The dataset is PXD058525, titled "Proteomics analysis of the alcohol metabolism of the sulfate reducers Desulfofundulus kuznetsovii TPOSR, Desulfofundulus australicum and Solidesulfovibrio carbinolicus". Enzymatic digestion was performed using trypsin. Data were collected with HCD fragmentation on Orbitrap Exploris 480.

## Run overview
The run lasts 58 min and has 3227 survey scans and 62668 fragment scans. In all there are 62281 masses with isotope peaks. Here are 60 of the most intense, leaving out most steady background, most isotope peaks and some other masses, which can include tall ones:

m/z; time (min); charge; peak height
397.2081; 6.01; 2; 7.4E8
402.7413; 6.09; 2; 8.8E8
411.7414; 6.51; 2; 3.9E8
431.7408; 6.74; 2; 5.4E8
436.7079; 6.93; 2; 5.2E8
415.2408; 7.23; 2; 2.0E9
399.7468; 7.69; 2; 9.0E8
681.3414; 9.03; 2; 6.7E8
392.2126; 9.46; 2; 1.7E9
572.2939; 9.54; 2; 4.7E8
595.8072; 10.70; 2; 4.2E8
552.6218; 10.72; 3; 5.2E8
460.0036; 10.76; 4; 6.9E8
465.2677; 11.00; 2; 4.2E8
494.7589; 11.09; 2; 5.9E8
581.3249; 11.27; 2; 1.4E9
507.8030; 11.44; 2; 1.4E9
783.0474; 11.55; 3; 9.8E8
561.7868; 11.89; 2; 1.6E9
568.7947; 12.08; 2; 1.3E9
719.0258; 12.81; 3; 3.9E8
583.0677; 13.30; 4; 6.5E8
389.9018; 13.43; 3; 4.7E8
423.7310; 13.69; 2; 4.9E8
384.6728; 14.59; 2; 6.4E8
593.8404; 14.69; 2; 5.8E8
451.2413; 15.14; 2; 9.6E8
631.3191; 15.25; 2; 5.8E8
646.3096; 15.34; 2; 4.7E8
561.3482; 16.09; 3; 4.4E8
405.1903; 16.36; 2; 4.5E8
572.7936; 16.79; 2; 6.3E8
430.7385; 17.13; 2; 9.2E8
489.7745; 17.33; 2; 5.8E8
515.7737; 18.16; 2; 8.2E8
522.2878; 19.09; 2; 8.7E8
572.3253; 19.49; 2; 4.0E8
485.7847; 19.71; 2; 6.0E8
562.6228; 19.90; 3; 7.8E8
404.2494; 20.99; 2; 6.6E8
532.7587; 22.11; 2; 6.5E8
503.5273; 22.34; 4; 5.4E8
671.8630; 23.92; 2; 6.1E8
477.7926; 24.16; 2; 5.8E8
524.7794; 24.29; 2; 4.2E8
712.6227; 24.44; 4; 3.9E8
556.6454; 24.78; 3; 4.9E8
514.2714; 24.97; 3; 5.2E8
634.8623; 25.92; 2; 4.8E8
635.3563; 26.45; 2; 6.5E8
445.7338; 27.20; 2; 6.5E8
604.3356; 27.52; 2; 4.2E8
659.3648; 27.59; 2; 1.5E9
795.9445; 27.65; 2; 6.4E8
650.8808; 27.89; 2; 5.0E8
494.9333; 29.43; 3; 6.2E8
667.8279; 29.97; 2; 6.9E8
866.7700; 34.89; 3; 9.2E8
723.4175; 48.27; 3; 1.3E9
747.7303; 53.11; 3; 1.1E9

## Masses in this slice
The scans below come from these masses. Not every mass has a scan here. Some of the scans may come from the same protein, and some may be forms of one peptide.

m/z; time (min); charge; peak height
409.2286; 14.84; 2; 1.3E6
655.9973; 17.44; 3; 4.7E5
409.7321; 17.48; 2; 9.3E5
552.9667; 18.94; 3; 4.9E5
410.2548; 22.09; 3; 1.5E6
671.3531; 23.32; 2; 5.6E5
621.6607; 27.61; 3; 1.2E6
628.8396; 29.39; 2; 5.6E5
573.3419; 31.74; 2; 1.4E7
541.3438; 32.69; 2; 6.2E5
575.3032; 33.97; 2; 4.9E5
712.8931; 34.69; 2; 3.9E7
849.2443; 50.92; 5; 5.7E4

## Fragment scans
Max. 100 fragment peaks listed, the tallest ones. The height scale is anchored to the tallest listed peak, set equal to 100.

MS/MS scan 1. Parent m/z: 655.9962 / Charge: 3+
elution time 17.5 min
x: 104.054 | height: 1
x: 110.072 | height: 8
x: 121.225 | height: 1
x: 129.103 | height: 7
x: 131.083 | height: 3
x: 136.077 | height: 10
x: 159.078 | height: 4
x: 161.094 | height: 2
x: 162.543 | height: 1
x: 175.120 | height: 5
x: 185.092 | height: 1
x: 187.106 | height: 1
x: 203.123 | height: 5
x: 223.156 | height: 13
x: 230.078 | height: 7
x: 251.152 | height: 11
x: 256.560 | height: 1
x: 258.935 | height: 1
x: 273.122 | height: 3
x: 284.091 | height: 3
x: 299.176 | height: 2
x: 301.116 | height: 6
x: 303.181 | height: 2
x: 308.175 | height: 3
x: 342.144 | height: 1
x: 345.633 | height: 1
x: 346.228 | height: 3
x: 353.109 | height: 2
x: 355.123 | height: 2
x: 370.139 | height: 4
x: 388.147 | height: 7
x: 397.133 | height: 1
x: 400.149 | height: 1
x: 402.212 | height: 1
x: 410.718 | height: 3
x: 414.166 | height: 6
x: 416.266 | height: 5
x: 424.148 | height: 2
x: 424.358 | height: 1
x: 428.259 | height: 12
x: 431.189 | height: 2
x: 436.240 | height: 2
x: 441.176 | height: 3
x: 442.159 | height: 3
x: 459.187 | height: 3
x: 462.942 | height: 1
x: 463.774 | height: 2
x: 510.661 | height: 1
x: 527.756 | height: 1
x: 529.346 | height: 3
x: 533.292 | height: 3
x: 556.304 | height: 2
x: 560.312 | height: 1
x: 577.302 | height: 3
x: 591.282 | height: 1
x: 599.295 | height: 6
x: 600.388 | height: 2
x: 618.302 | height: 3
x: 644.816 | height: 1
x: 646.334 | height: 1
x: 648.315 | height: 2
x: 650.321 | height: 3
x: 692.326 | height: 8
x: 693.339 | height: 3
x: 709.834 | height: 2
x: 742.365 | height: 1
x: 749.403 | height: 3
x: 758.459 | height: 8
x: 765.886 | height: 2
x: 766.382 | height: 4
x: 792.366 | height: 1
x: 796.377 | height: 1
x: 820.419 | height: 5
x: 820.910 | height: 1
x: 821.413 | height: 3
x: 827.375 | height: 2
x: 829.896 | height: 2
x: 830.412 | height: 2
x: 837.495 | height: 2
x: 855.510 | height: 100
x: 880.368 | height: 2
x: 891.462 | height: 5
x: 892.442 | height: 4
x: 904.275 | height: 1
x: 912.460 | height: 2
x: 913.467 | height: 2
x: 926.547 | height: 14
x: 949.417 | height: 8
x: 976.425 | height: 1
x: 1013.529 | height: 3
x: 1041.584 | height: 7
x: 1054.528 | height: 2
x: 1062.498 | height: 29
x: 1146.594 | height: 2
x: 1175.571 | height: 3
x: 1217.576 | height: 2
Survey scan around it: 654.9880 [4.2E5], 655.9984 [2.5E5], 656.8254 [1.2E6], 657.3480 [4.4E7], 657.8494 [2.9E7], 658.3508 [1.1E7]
Fragment ions:
110.072,H immonium
136.077,Y immonium
175.120,y1
308.175,b3
410.718,y7++
436.240,b4
527.756,y9++
577.302,y5
599.295,y15+++
618.302,y16+++
644.816,y11++
650.321,precursor-NH3+++
692.326,y6
749.403,b7
765.886,y13++
766.382,y13++ iso1
796.377,b14++
820.419,y7
820.910,y14-H2O++
821.413,y14-NH3++
829.896,y14++
891.462,y8
912.460,b8
1054.528,y9
1217.576,y10
Peptide call: LGHQLEAYYAKDSDTVR
Estimated probability: 99%
From: Glycosyltransferase RgtA/B/C/D-like domain-containing protein (C3Y92_01730, A0A4P6HLT5, Solidesulfovibrio carbinolicus)
Probably co-isolated: HILGEDDAMVGR, charge 2, m/z 656.82; its peaks: b2 251.152, y5 533.292, y6 648.315, y9 949.417, y10 1062.498

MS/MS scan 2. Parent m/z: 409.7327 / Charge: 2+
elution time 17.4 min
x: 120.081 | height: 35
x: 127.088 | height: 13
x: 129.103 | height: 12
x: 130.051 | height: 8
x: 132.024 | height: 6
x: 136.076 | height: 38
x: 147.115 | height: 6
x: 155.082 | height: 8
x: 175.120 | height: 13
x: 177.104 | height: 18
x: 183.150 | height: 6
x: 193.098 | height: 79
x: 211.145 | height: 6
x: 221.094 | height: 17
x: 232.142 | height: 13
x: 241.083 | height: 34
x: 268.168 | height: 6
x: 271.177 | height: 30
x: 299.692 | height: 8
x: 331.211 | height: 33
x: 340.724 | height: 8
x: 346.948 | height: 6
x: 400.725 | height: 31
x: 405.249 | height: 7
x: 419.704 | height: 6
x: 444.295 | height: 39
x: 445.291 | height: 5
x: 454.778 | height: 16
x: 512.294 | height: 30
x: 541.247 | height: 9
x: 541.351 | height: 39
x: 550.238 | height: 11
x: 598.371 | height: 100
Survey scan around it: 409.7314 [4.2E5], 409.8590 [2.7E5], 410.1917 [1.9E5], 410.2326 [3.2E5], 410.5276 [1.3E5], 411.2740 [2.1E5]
Fragment ions:
127.088,internal GP-CO
136.076,Y immonium
155.082,internal GP
175.120,y1
183.150,internal PL-CO
193.098,a2
211.145,internal PL
221.094,b2
232.142,y2
268.168,internal GPL
271.177,y5++
299.692,y6++
331.211,y3
400.725,precursor-H2O++
444.295,y4
541.351,y5
598.371,y6
Peptide call: GYGPLVGR
Estimated probability: 99%
From: Glycosyltransferase RgtA/B/C/D-like domain-containing protein (C3Y92_01730, A0A4P6HLT5, Solidesulfovibrio carbinolicus)

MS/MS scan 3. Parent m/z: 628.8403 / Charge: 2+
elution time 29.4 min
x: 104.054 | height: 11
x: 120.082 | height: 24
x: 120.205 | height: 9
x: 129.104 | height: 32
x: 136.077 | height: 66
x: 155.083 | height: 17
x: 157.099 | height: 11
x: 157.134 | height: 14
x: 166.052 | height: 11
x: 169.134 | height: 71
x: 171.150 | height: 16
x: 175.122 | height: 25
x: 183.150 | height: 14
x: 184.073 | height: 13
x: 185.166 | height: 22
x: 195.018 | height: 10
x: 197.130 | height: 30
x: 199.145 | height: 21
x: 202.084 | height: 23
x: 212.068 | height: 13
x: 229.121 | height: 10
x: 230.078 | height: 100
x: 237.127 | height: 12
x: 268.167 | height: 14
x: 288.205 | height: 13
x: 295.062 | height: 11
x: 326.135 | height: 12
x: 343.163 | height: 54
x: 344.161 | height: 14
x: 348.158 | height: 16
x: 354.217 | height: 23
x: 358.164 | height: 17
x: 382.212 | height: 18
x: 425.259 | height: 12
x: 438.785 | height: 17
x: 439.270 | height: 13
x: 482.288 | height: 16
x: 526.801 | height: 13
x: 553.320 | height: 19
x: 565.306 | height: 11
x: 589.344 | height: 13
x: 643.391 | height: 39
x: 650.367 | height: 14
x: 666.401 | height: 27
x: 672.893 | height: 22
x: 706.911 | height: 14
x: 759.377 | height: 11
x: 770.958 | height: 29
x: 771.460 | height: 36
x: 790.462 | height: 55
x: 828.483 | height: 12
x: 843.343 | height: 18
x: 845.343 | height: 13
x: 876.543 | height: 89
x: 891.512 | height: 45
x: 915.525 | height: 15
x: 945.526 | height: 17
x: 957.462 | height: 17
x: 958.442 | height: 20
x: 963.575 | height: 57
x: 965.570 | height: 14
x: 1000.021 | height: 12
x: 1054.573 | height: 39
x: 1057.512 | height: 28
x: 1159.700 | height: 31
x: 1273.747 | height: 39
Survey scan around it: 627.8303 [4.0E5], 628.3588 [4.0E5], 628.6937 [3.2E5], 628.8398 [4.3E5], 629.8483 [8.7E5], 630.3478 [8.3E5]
Fragment ions:
120.082,F immonium
136.077,Y immonium
175.122,y1
288.205,y2
348.158,b3-H2O
643.391,y6
790.462,y7
891.512,y8
1054.573,y9
Peptide call: TTYTFGNALLR
Estimated probability: 95%
From: Carbon monoxide dehydrogenase (C3Y92_15900, A0A4P6HQE2, Solidesulfovibrio carbinolicus)

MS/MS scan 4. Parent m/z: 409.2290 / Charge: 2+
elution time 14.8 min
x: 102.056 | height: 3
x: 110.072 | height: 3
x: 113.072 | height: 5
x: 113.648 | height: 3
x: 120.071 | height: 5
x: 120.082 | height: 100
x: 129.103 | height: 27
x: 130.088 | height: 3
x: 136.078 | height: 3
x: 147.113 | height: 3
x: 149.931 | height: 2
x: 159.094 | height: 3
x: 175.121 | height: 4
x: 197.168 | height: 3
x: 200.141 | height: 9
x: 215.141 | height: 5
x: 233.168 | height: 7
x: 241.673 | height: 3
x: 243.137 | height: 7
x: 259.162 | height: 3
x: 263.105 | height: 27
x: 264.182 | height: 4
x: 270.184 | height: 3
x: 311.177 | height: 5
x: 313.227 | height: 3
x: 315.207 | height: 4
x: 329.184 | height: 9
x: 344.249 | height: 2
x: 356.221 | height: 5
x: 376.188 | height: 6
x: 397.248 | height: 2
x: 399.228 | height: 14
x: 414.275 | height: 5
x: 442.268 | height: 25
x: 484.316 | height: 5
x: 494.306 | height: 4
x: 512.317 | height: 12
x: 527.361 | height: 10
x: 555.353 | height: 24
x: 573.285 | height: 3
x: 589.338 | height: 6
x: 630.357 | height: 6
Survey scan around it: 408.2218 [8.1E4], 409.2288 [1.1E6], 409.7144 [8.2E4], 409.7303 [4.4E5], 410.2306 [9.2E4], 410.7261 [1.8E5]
Fragment ions: none made
Peptide call: no confident match

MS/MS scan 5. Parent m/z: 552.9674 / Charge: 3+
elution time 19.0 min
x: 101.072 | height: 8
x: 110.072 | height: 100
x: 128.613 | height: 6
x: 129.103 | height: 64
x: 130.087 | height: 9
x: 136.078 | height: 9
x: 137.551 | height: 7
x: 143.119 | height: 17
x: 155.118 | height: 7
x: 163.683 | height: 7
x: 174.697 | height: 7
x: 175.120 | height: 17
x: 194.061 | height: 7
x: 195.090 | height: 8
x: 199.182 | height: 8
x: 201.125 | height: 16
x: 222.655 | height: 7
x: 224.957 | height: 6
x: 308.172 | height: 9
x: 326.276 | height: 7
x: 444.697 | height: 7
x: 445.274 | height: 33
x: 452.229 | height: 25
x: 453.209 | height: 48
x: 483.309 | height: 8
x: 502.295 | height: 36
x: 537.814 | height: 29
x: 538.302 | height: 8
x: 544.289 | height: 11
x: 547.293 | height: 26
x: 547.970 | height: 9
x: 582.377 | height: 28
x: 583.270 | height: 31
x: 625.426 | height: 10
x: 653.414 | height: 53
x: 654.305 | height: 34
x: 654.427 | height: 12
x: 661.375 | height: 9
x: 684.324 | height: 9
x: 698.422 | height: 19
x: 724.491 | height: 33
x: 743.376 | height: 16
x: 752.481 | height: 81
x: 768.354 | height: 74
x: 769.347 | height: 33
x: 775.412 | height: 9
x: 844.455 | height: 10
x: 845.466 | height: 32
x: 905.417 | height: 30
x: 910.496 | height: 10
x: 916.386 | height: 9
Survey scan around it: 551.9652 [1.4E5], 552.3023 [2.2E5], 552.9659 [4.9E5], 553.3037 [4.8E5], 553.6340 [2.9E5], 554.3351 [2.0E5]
Fragment ions:
110.072,H immonium
136.078,Y immonium
175.120,y1
308.172,internal AVH
444.697,y8-NH3++
445.274,b9++
452.229,y4
453.209,y8++
483.309,b5
502.295,b10++
537.814,b11++
547.293,precursor-NH3+++
582.377,b6
583.270,y5
653.414,b7
654.305,y6
724.491,a8
752.481,b8
768.354,y7
905.417,y8
Peptide call: RGVGLVAVHNAMGYGR
Estimated probability: 99%
From: Carbon monoxide dehydrogenase (C3Y92_15900, A0A4P6HQE2, Solidesulfovibrio carbinolicus)

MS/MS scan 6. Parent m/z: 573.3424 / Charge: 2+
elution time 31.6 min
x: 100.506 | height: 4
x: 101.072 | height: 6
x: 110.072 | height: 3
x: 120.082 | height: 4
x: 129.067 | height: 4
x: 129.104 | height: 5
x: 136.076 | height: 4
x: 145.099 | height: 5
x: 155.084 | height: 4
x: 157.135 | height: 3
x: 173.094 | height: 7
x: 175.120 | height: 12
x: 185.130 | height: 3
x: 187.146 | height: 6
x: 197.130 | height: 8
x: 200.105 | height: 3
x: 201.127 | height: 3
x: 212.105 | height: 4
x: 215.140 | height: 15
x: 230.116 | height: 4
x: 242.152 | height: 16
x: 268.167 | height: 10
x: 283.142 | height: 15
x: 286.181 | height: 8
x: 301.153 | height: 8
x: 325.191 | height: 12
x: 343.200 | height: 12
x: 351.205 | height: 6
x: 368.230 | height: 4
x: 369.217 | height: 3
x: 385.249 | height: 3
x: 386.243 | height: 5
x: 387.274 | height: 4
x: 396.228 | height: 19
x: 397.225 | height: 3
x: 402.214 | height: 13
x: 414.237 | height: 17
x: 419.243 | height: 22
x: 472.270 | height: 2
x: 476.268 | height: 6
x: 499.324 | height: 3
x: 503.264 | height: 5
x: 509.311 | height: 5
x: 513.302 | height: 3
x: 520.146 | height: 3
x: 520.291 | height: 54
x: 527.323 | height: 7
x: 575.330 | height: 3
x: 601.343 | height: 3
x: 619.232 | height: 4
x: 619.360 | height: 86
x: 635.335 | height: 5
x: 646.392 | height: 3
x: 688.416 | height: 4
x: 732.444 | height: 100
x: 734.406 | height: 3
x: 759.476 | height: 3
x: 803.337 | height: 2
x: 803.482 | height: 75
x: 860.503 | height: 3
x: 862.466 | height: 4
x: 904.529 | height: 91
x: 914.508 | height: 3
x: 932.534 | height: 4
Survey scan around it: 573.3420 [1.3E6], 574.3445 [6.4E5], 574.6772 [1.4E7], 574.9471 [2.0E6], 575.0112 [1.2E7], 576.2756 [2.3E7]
Fragment ions:
101.072,a2
120.082,F immonium
129.067,b2
145.099,internal TA-CO
155.084,internal TA-H2O
157.135,internal AI-CO
173.094,internal TA
175.120,y1
185.130,internal AI
187.146,internal IT-CO
197.130,internal IT-H2O
201.127,internal VT
215.140,internal IT
242.152,b3
268.167,internal AIT-H2O
286.181,internal AIT
325.191,b4-H2O
343.200,b4
385.249,internal TALV
386.243,a5
396.228,b5-H2O
402.214,y3-NH3
414.237,b5
419.243,y3
499.324,a6
503.264,y4-NH3
509.311,y9++
520.291,y4
527.323,b6
601.343,y5-H2O
619.360,y5
732.444,y6
803.482,y7
904.529,y8
Peptide call: GAITALVTPFR
Estimated probability: 99%
From: 4-hydroxy-tetrahydrodipicolinate synthase (dapA, A0A4P6HPH8, Solidesulfovibrio carbinolicus)

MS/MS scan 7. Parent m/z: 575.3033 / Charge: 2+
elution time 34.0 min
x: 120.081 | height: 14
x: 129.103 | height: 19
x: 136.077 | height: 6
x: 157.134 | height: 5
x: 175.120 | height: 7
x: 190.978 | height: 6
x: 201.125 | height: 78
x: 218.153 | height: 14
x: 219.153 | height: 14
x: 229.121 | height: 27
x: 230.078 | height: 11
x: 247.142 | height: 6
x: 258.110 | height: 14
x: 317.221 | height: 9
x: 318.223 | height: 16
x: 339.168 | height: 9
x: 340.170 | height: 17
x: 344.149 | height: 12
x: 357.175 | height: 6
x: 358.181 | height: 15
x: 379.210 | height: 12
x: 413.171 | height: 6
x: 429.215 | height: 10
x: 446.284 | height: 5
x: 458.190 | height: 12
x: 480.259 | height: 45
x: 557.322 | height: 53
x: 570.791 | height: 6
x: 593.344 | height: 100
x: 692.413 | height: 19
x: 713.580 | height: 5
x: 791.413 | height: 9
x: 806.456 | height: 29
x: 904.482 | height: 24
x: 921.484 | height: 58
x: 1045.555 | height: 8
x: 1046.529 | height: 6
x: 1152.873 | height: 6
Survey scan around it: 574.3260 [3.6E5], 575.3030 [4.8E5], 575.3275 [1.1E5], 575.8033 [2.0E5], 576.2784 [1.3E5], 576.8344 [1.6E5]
Fragment ions:
120.081,F immonium
175.120,y1
201.125,a2
229.121,b2
230.078,internal DN
344.149,b3
379.210,y3
458.190,b4
480.259,y4
593.344,y5
692.413,y6
806.456,y7
921.484,y8
Peptide call: DLDNVLTFGR
Estimated probability: 99%
From: Glycosyltransferase RgtA/B/C/D-like domain-containing protein (C3Y92_01730, A0A4P6HLT5, Solidesulfovibrio carbinolicus)

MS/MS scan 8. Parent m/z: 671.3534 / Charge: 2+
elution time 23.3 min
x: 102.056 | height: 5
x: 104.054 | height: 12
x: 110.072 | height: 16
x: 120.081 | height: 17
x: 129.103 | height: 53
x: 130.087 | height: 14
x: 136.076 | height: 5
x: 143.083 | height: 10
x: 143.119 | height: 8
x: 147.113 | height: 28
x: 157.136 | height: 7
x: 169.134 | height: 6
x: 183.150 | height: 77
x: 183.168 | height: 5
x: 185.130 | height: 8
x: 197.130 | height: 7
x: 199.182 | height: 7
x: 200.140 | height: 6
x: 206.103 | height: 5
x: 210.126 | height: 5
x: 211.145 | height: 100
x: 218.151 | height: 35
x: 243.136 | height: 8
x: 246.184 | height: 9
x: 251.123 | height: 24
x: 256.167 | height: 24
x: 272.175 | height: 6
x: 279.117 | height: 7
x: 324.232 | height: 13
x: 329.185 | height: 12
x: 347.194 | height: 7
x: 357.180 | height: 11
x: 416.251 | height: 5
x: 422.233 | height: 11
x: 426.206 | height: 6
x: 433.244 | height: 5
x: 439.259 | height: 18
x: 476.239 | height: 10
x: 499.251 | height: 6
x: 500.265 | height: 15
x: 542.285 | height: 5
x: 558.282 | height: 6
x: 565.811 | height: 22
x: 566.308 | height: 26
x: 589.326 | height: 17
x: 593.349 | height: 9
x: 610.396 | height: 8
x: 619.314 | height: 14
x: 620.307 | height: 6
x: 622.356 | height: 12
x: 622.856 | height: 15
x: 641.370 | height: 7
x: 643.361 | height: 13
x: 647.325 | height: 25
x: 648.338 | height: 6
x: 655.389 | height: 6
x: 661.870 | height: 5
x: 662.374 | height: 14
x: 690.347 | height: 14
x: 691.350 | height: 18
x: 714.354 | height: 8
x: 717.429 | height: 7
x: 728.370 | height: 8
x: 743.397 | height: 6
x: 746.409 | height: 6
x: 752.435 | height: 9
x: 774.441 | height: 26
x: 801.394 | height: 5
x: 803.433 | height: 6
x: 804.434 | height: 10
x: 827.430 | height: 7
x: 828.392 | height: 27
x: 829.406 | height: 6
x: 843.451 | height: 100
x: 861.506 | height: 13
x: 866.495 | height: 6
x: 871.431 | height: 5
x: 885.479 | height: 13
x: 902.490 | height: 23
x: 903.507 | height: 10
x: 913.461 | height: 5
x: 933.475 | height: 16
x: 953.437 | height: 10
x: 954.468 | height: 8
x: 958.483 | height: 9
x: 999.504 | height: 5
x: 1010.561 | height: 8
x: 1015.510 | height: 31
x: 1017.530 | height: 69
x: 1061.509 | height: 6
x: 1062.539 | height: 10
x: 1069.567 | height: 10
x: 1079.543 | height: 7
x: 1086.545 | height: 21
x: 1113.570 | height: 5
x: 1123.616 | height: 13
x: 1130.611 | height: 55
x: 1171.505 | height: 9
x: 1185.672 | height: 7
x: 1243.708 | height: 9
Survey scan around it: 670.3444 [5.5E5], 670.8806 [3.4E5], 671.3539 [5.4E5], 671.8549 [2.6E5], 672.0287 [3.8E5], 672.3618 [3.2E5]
Fragment ions:
120.081,F immonium
143.083,b2
256.167,b3
422.233,y8++
426.206,y4-NH3
499.251,b6
500.265,y5
647.325,y6
746.409,y7
843.451,y8
958.483,y9
1015.510,y10
1086.545,y11
Peptide call: AALAGDPVFGPNGR
Estimated probability: 99%
From: Glycosyltransferase RgtA/B/C/D-like domain-containing protein (C3Y92_01730, A0A4P6HLT5, Solidesulfovibrio carbinolicus)
Probably co-isolated: MFEELAGETGGAK, charge 2, m/z 670.32; its peaks: y1 147.113, y2 218.151, b2 279.117, y5 433.244, y7 619.314, y8 690.347, y9 803.433

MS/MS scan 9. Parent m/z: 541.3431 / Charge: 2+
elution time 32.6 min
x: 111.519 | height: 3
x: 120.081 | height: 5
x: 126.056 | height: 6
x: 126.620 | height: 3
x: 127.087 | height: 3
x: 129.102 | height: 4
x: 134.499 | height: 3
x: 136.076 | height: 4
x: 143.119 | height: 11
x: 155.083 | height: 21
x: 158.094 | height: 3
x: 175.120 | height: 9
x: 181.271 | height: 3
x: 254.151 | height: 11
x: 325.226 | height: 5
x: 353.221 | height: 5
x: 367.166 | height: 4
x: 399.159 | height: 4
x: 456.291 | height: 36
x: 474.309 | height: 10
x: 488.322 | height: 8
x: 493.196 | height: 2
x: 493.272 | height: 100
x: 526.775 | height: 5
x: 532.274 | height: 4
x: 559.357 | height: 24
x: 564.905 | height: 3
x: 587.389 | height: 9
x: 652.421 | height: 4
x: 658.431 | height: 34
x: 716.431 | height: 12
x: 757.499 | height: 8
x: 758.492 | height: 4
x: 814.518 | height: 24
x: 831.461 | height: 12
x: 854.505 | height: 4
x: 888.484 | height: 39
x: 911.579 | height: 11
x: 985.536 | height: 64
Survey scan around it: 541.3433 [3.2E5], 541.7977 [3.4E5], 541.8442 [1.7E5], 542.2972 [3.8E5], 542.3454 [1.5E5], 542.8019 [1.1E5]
Fragment ions:
143.119,a2
158.094,y1-NH3
175.120,y1
254.151,internal PGV
353.221,internal PGVV
456.291,y9++
488.322,y4
559.357,y5
658.431,y6
757.499,y7
814.518,y8
911.579,y9
Peptide call: GLPGVVAVLTR
Estimated probability: 99%
From: Carbon monoxide dehydrogenase (C3Y92_15900, A0A4P6HQE2, Solidesulfovibrio carbinolicus)

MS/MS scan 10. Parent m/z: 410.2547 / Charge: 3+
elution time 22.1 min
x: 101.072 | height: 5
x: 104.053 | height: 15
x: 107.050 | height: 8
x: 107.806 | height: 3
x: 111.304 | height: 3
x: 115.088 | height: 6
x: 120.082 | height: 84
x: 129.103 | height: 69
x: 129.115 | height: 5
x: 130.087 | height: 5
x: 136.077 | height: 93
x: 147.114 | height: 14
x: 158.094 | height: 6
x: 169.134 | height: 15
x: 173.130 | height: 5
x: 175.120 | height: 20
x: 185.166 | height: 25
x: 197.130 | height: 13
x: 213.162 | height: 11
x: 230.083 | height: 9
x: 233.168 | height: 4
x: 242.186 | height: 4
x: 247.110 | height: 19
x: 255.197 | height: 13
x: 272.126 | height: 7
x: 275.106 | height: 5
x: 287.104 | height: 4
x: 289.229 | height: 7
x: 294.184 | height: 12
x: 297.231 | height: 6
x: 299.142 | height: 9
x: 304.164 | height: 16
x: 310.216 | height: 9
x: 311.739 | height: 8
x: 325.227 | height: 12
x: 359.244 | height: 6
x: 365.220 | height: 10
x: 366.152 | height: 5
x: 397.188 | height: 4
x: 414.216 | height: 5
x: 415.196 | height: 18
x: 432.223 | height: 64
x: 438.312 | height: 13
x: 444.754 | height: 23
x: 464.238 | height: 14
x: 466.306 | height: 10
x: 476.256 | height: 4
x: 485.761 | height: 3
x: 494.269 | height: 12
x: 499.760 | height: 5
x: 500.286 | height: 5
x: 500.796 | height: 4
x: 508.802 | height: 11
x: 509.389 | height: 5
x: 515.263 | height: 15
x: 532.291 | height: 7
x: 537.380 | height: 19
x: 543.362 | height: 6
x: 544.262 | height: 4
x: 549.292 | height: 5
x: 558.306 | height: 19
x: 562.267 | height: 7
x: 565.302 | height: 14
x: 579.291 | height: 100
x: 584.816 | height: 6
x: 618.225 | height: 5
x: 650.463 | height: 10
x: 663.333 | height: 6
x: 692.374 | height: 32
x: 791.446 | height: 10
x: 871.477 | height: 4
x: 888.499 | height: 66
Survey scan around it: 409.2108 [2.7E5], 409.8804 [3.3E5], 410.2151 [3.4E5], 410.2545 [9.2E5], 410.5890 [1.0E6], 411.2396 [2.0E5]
Fragment ions:
101.072,Q immonium
120.082,F immonium
129.115,R immonium
158.094,y1-NH3
169.134,internal PV-CO
175.120,y1
185.166,a2
197.130,internal PV
213.162,b2
242.186,internal LK
304.164,y2
310.216,internal PVL
325.227,internal KPV
414.216,y3-H2O
415.196,y3-NH3
432.223,y3
438.312,b4
444.754,y7++
500.286,y8-NH3++
508.802,y8++
537.380,b5
562.267,y4-NH3
579.291,y4
650.463,b6
692.374,y5
791.446,y6
871.477,y7-NH3
888.499,y7
Peptide call: VLKPVLFQER
Estimated probability: 99%
From: Head protein (C3Y92_07255, A0A4P6HIY1, Solidesulfovibrio carbinolicus)

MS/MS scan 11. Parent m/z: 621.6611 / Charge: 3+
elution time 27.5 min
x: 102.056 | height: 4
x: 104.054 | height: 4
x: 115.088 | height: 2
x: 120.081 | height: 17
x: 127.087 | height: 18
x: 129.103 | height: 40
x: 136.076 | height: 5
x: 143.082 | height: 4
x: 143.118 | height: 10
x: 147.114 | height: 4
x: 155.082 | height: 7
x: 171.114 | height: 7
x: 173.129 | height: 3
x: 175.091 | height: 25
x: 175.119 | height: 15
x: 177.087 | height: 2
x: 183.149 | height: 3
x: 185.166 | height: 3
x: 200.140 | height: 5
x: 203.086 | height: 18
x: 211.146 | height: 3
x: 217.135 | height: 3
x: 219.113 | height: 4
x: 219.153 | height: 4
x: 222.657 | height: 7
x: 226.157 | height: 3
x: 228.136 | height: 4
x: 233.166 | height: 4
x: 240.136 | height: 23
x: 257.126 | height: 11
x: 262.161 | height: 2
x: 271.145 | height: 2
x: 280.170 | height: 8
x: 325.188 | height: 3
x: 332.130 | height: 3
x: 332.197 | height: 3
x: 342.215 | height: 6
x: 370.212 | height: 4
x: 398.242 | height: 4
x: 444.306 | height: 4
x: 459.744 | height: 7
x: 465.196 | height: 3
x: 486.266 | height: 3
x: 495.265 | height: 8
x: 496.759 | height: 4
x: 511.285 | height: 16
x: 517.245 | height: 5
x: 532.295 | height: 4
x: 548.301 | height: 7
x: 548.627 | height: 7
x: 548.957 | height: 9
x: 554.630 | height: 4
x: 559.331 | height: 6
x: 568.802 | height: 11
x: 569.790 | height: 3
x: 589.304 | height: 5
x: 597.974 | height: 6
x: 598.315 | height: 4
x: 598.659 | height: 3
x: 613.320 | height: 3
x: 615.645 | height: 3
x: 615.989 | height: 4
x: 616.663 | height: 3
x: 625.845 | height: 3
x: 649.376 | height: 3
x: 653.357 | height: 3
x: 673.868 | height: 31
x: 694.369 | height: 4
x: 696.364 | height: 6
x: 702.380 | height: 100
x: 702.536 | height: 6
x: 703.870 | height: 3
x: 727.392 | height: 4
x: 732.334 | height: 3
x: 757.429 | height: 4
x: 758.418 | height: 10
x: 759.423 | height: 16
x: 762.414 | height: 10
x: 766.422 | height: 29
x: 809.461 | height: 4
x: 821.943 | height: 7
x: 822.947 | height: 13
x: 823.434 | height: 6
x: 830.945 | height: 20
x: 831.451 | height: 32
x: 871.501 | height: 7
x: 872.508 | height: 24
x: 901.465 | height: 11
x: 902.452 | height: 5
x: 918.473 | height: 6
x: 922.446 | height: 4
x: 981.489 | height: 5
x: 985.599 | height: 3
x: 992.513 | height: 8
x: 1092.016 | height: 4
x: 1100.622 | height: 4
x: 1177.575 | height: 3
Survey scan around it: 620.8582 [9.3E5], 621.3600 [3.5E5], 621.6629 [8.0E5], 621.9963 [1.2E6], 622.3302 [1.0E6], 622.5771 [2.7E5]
Fragment ions:
102.056,E immonium
104.054,M immonium
120.081,F immonium
127.087,internal GP-CO
155.082,internal GP
175.091,a2
175.119,y1
183.149,internal PL-CO
203.086,b2
211.146,internal PL
219.113,internal FA
222.657,y3++
280.170,y4++
332.130,b3
332.197,internal LFA
444.306,y3
459.744,y7++
495.265,y8++
511.285,y13+++
517.245,b5
559.331,y4
568.802,y9++
615.989,precursor-NH3+++
673.868,y11++
702.380,y12++
727.392,b7
757.429,y13-H2O++
766.422,y13++
821.943,y14-H2O++
830.945,y14++
831.451,y14++ iso1
901.465,y7-NH3
918.473,y7
Peptide call: AMEKGPLFAPFDDRIR
Estimated probability: 99%
From: Glycosyltransferase RgtA/B/C/D-like domain-containing protein (C3Y92_01730, A0A4P6HLT5, Solidesulfovibrio carbinolicus)
Probably co-isolated: AANIININLER, charge 2, m/z 620.86; its peaks: b2 143.082, b3 257.126, b4 370.212, y6 758.418, y7 871.501

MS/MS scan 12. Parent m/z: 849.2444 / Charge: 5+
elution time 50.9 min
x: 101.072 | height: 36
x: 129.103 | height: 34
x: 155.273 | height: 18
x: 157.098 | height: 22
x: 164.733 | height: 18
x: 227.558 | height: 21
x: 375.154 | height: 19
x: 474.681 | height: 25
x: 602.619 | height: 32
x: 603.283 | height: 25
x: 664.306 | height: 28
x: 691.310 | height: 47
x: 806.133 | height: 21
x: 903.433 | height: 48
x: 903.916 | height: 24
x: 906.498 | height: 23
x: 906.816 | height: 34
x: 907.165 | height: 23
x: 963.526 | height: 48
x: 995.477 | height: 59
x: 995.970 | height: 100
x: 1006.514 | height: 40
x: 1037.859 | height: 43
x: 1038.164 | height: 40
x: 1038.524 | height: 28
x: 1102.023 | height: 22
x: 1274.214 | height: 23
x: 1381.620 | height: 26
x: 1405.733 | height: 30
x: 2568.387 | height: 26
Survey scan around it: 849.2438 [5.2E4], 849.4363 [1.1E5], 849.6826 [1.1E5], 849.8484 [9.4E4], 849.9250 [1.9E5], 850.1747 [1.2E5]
Fragment ions: none made
Peptide call: not identified

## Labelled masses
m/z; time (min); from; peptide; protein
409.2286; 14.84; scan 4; unknown; -
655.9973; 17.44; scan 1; LGHQLEAYYAKDSDTVR; Glycosyltransferase RgtA/B/C/D-like domain-containing protein (A0A4P6HLT5)
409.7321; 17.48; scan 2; GYGPLVGR; Glycosyltransferase RgtA/B/C/D-like domain-containing protein (A0A4P6HLT5)
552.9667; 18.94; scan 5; RGVGLVAVHNAMGYGR; Carbon monoxide dehydrogenase (A0A4P6HQE2)
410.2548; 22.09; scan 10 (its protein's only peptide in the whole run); VLKPVLFQER; Head protein (A0A4P6HIY1) (rests on one peptide)
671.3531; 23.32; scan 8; AALAGDPVFGPNGR; Glycosyltransferase RgtA/B/C/D-like domain-containing protein (A0A4P6HLT5)
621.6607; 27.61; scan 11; AMEKGPLFAPFDDRIR; Glycosyltransferase RgtA/B/C/D-like domain-containing protein (A0A4P6HLT5)
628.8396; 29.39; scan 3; TTYTFGNALLR; Carbon monoxide dehydrogenase (A0A4P6HQE2)
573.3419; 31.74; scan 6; GAITALVTPFR; dapA
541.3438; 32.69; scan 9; GLPGVVAVLTR; Carbon monoxide dehydrogenase (A0A4P6HQE2)
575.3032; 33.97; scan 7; DLDNVLTFGR; Glycosyltransferase RgtA/B/C/D-like domain-containing protein (A0A4P6HLT5)
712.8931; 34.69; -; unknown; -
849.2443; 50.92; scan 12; unknown; -

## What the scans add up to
- Scans 1, 2, 7, 8 and 11: 5 peptides of Glycosyltransferase RgtA/B/C/D-like domain-containing protein (C3Y92_01730, A0A4P6HLT5, Solidesulfovibrio carbinolicus). These scans cover residues 249-270, 438-447, 472-488 and 510-525 of its 570 residues.
- Scans 3, 5 and 9: 3 peptides of Carbon monoxide dehydrogenase (C3Y92_15900, A0A4P6HQE2, Solidesulfovibrio carbinolicus). These scans cover residues 56-66, 432-447 and 518-528 of its 759 residues.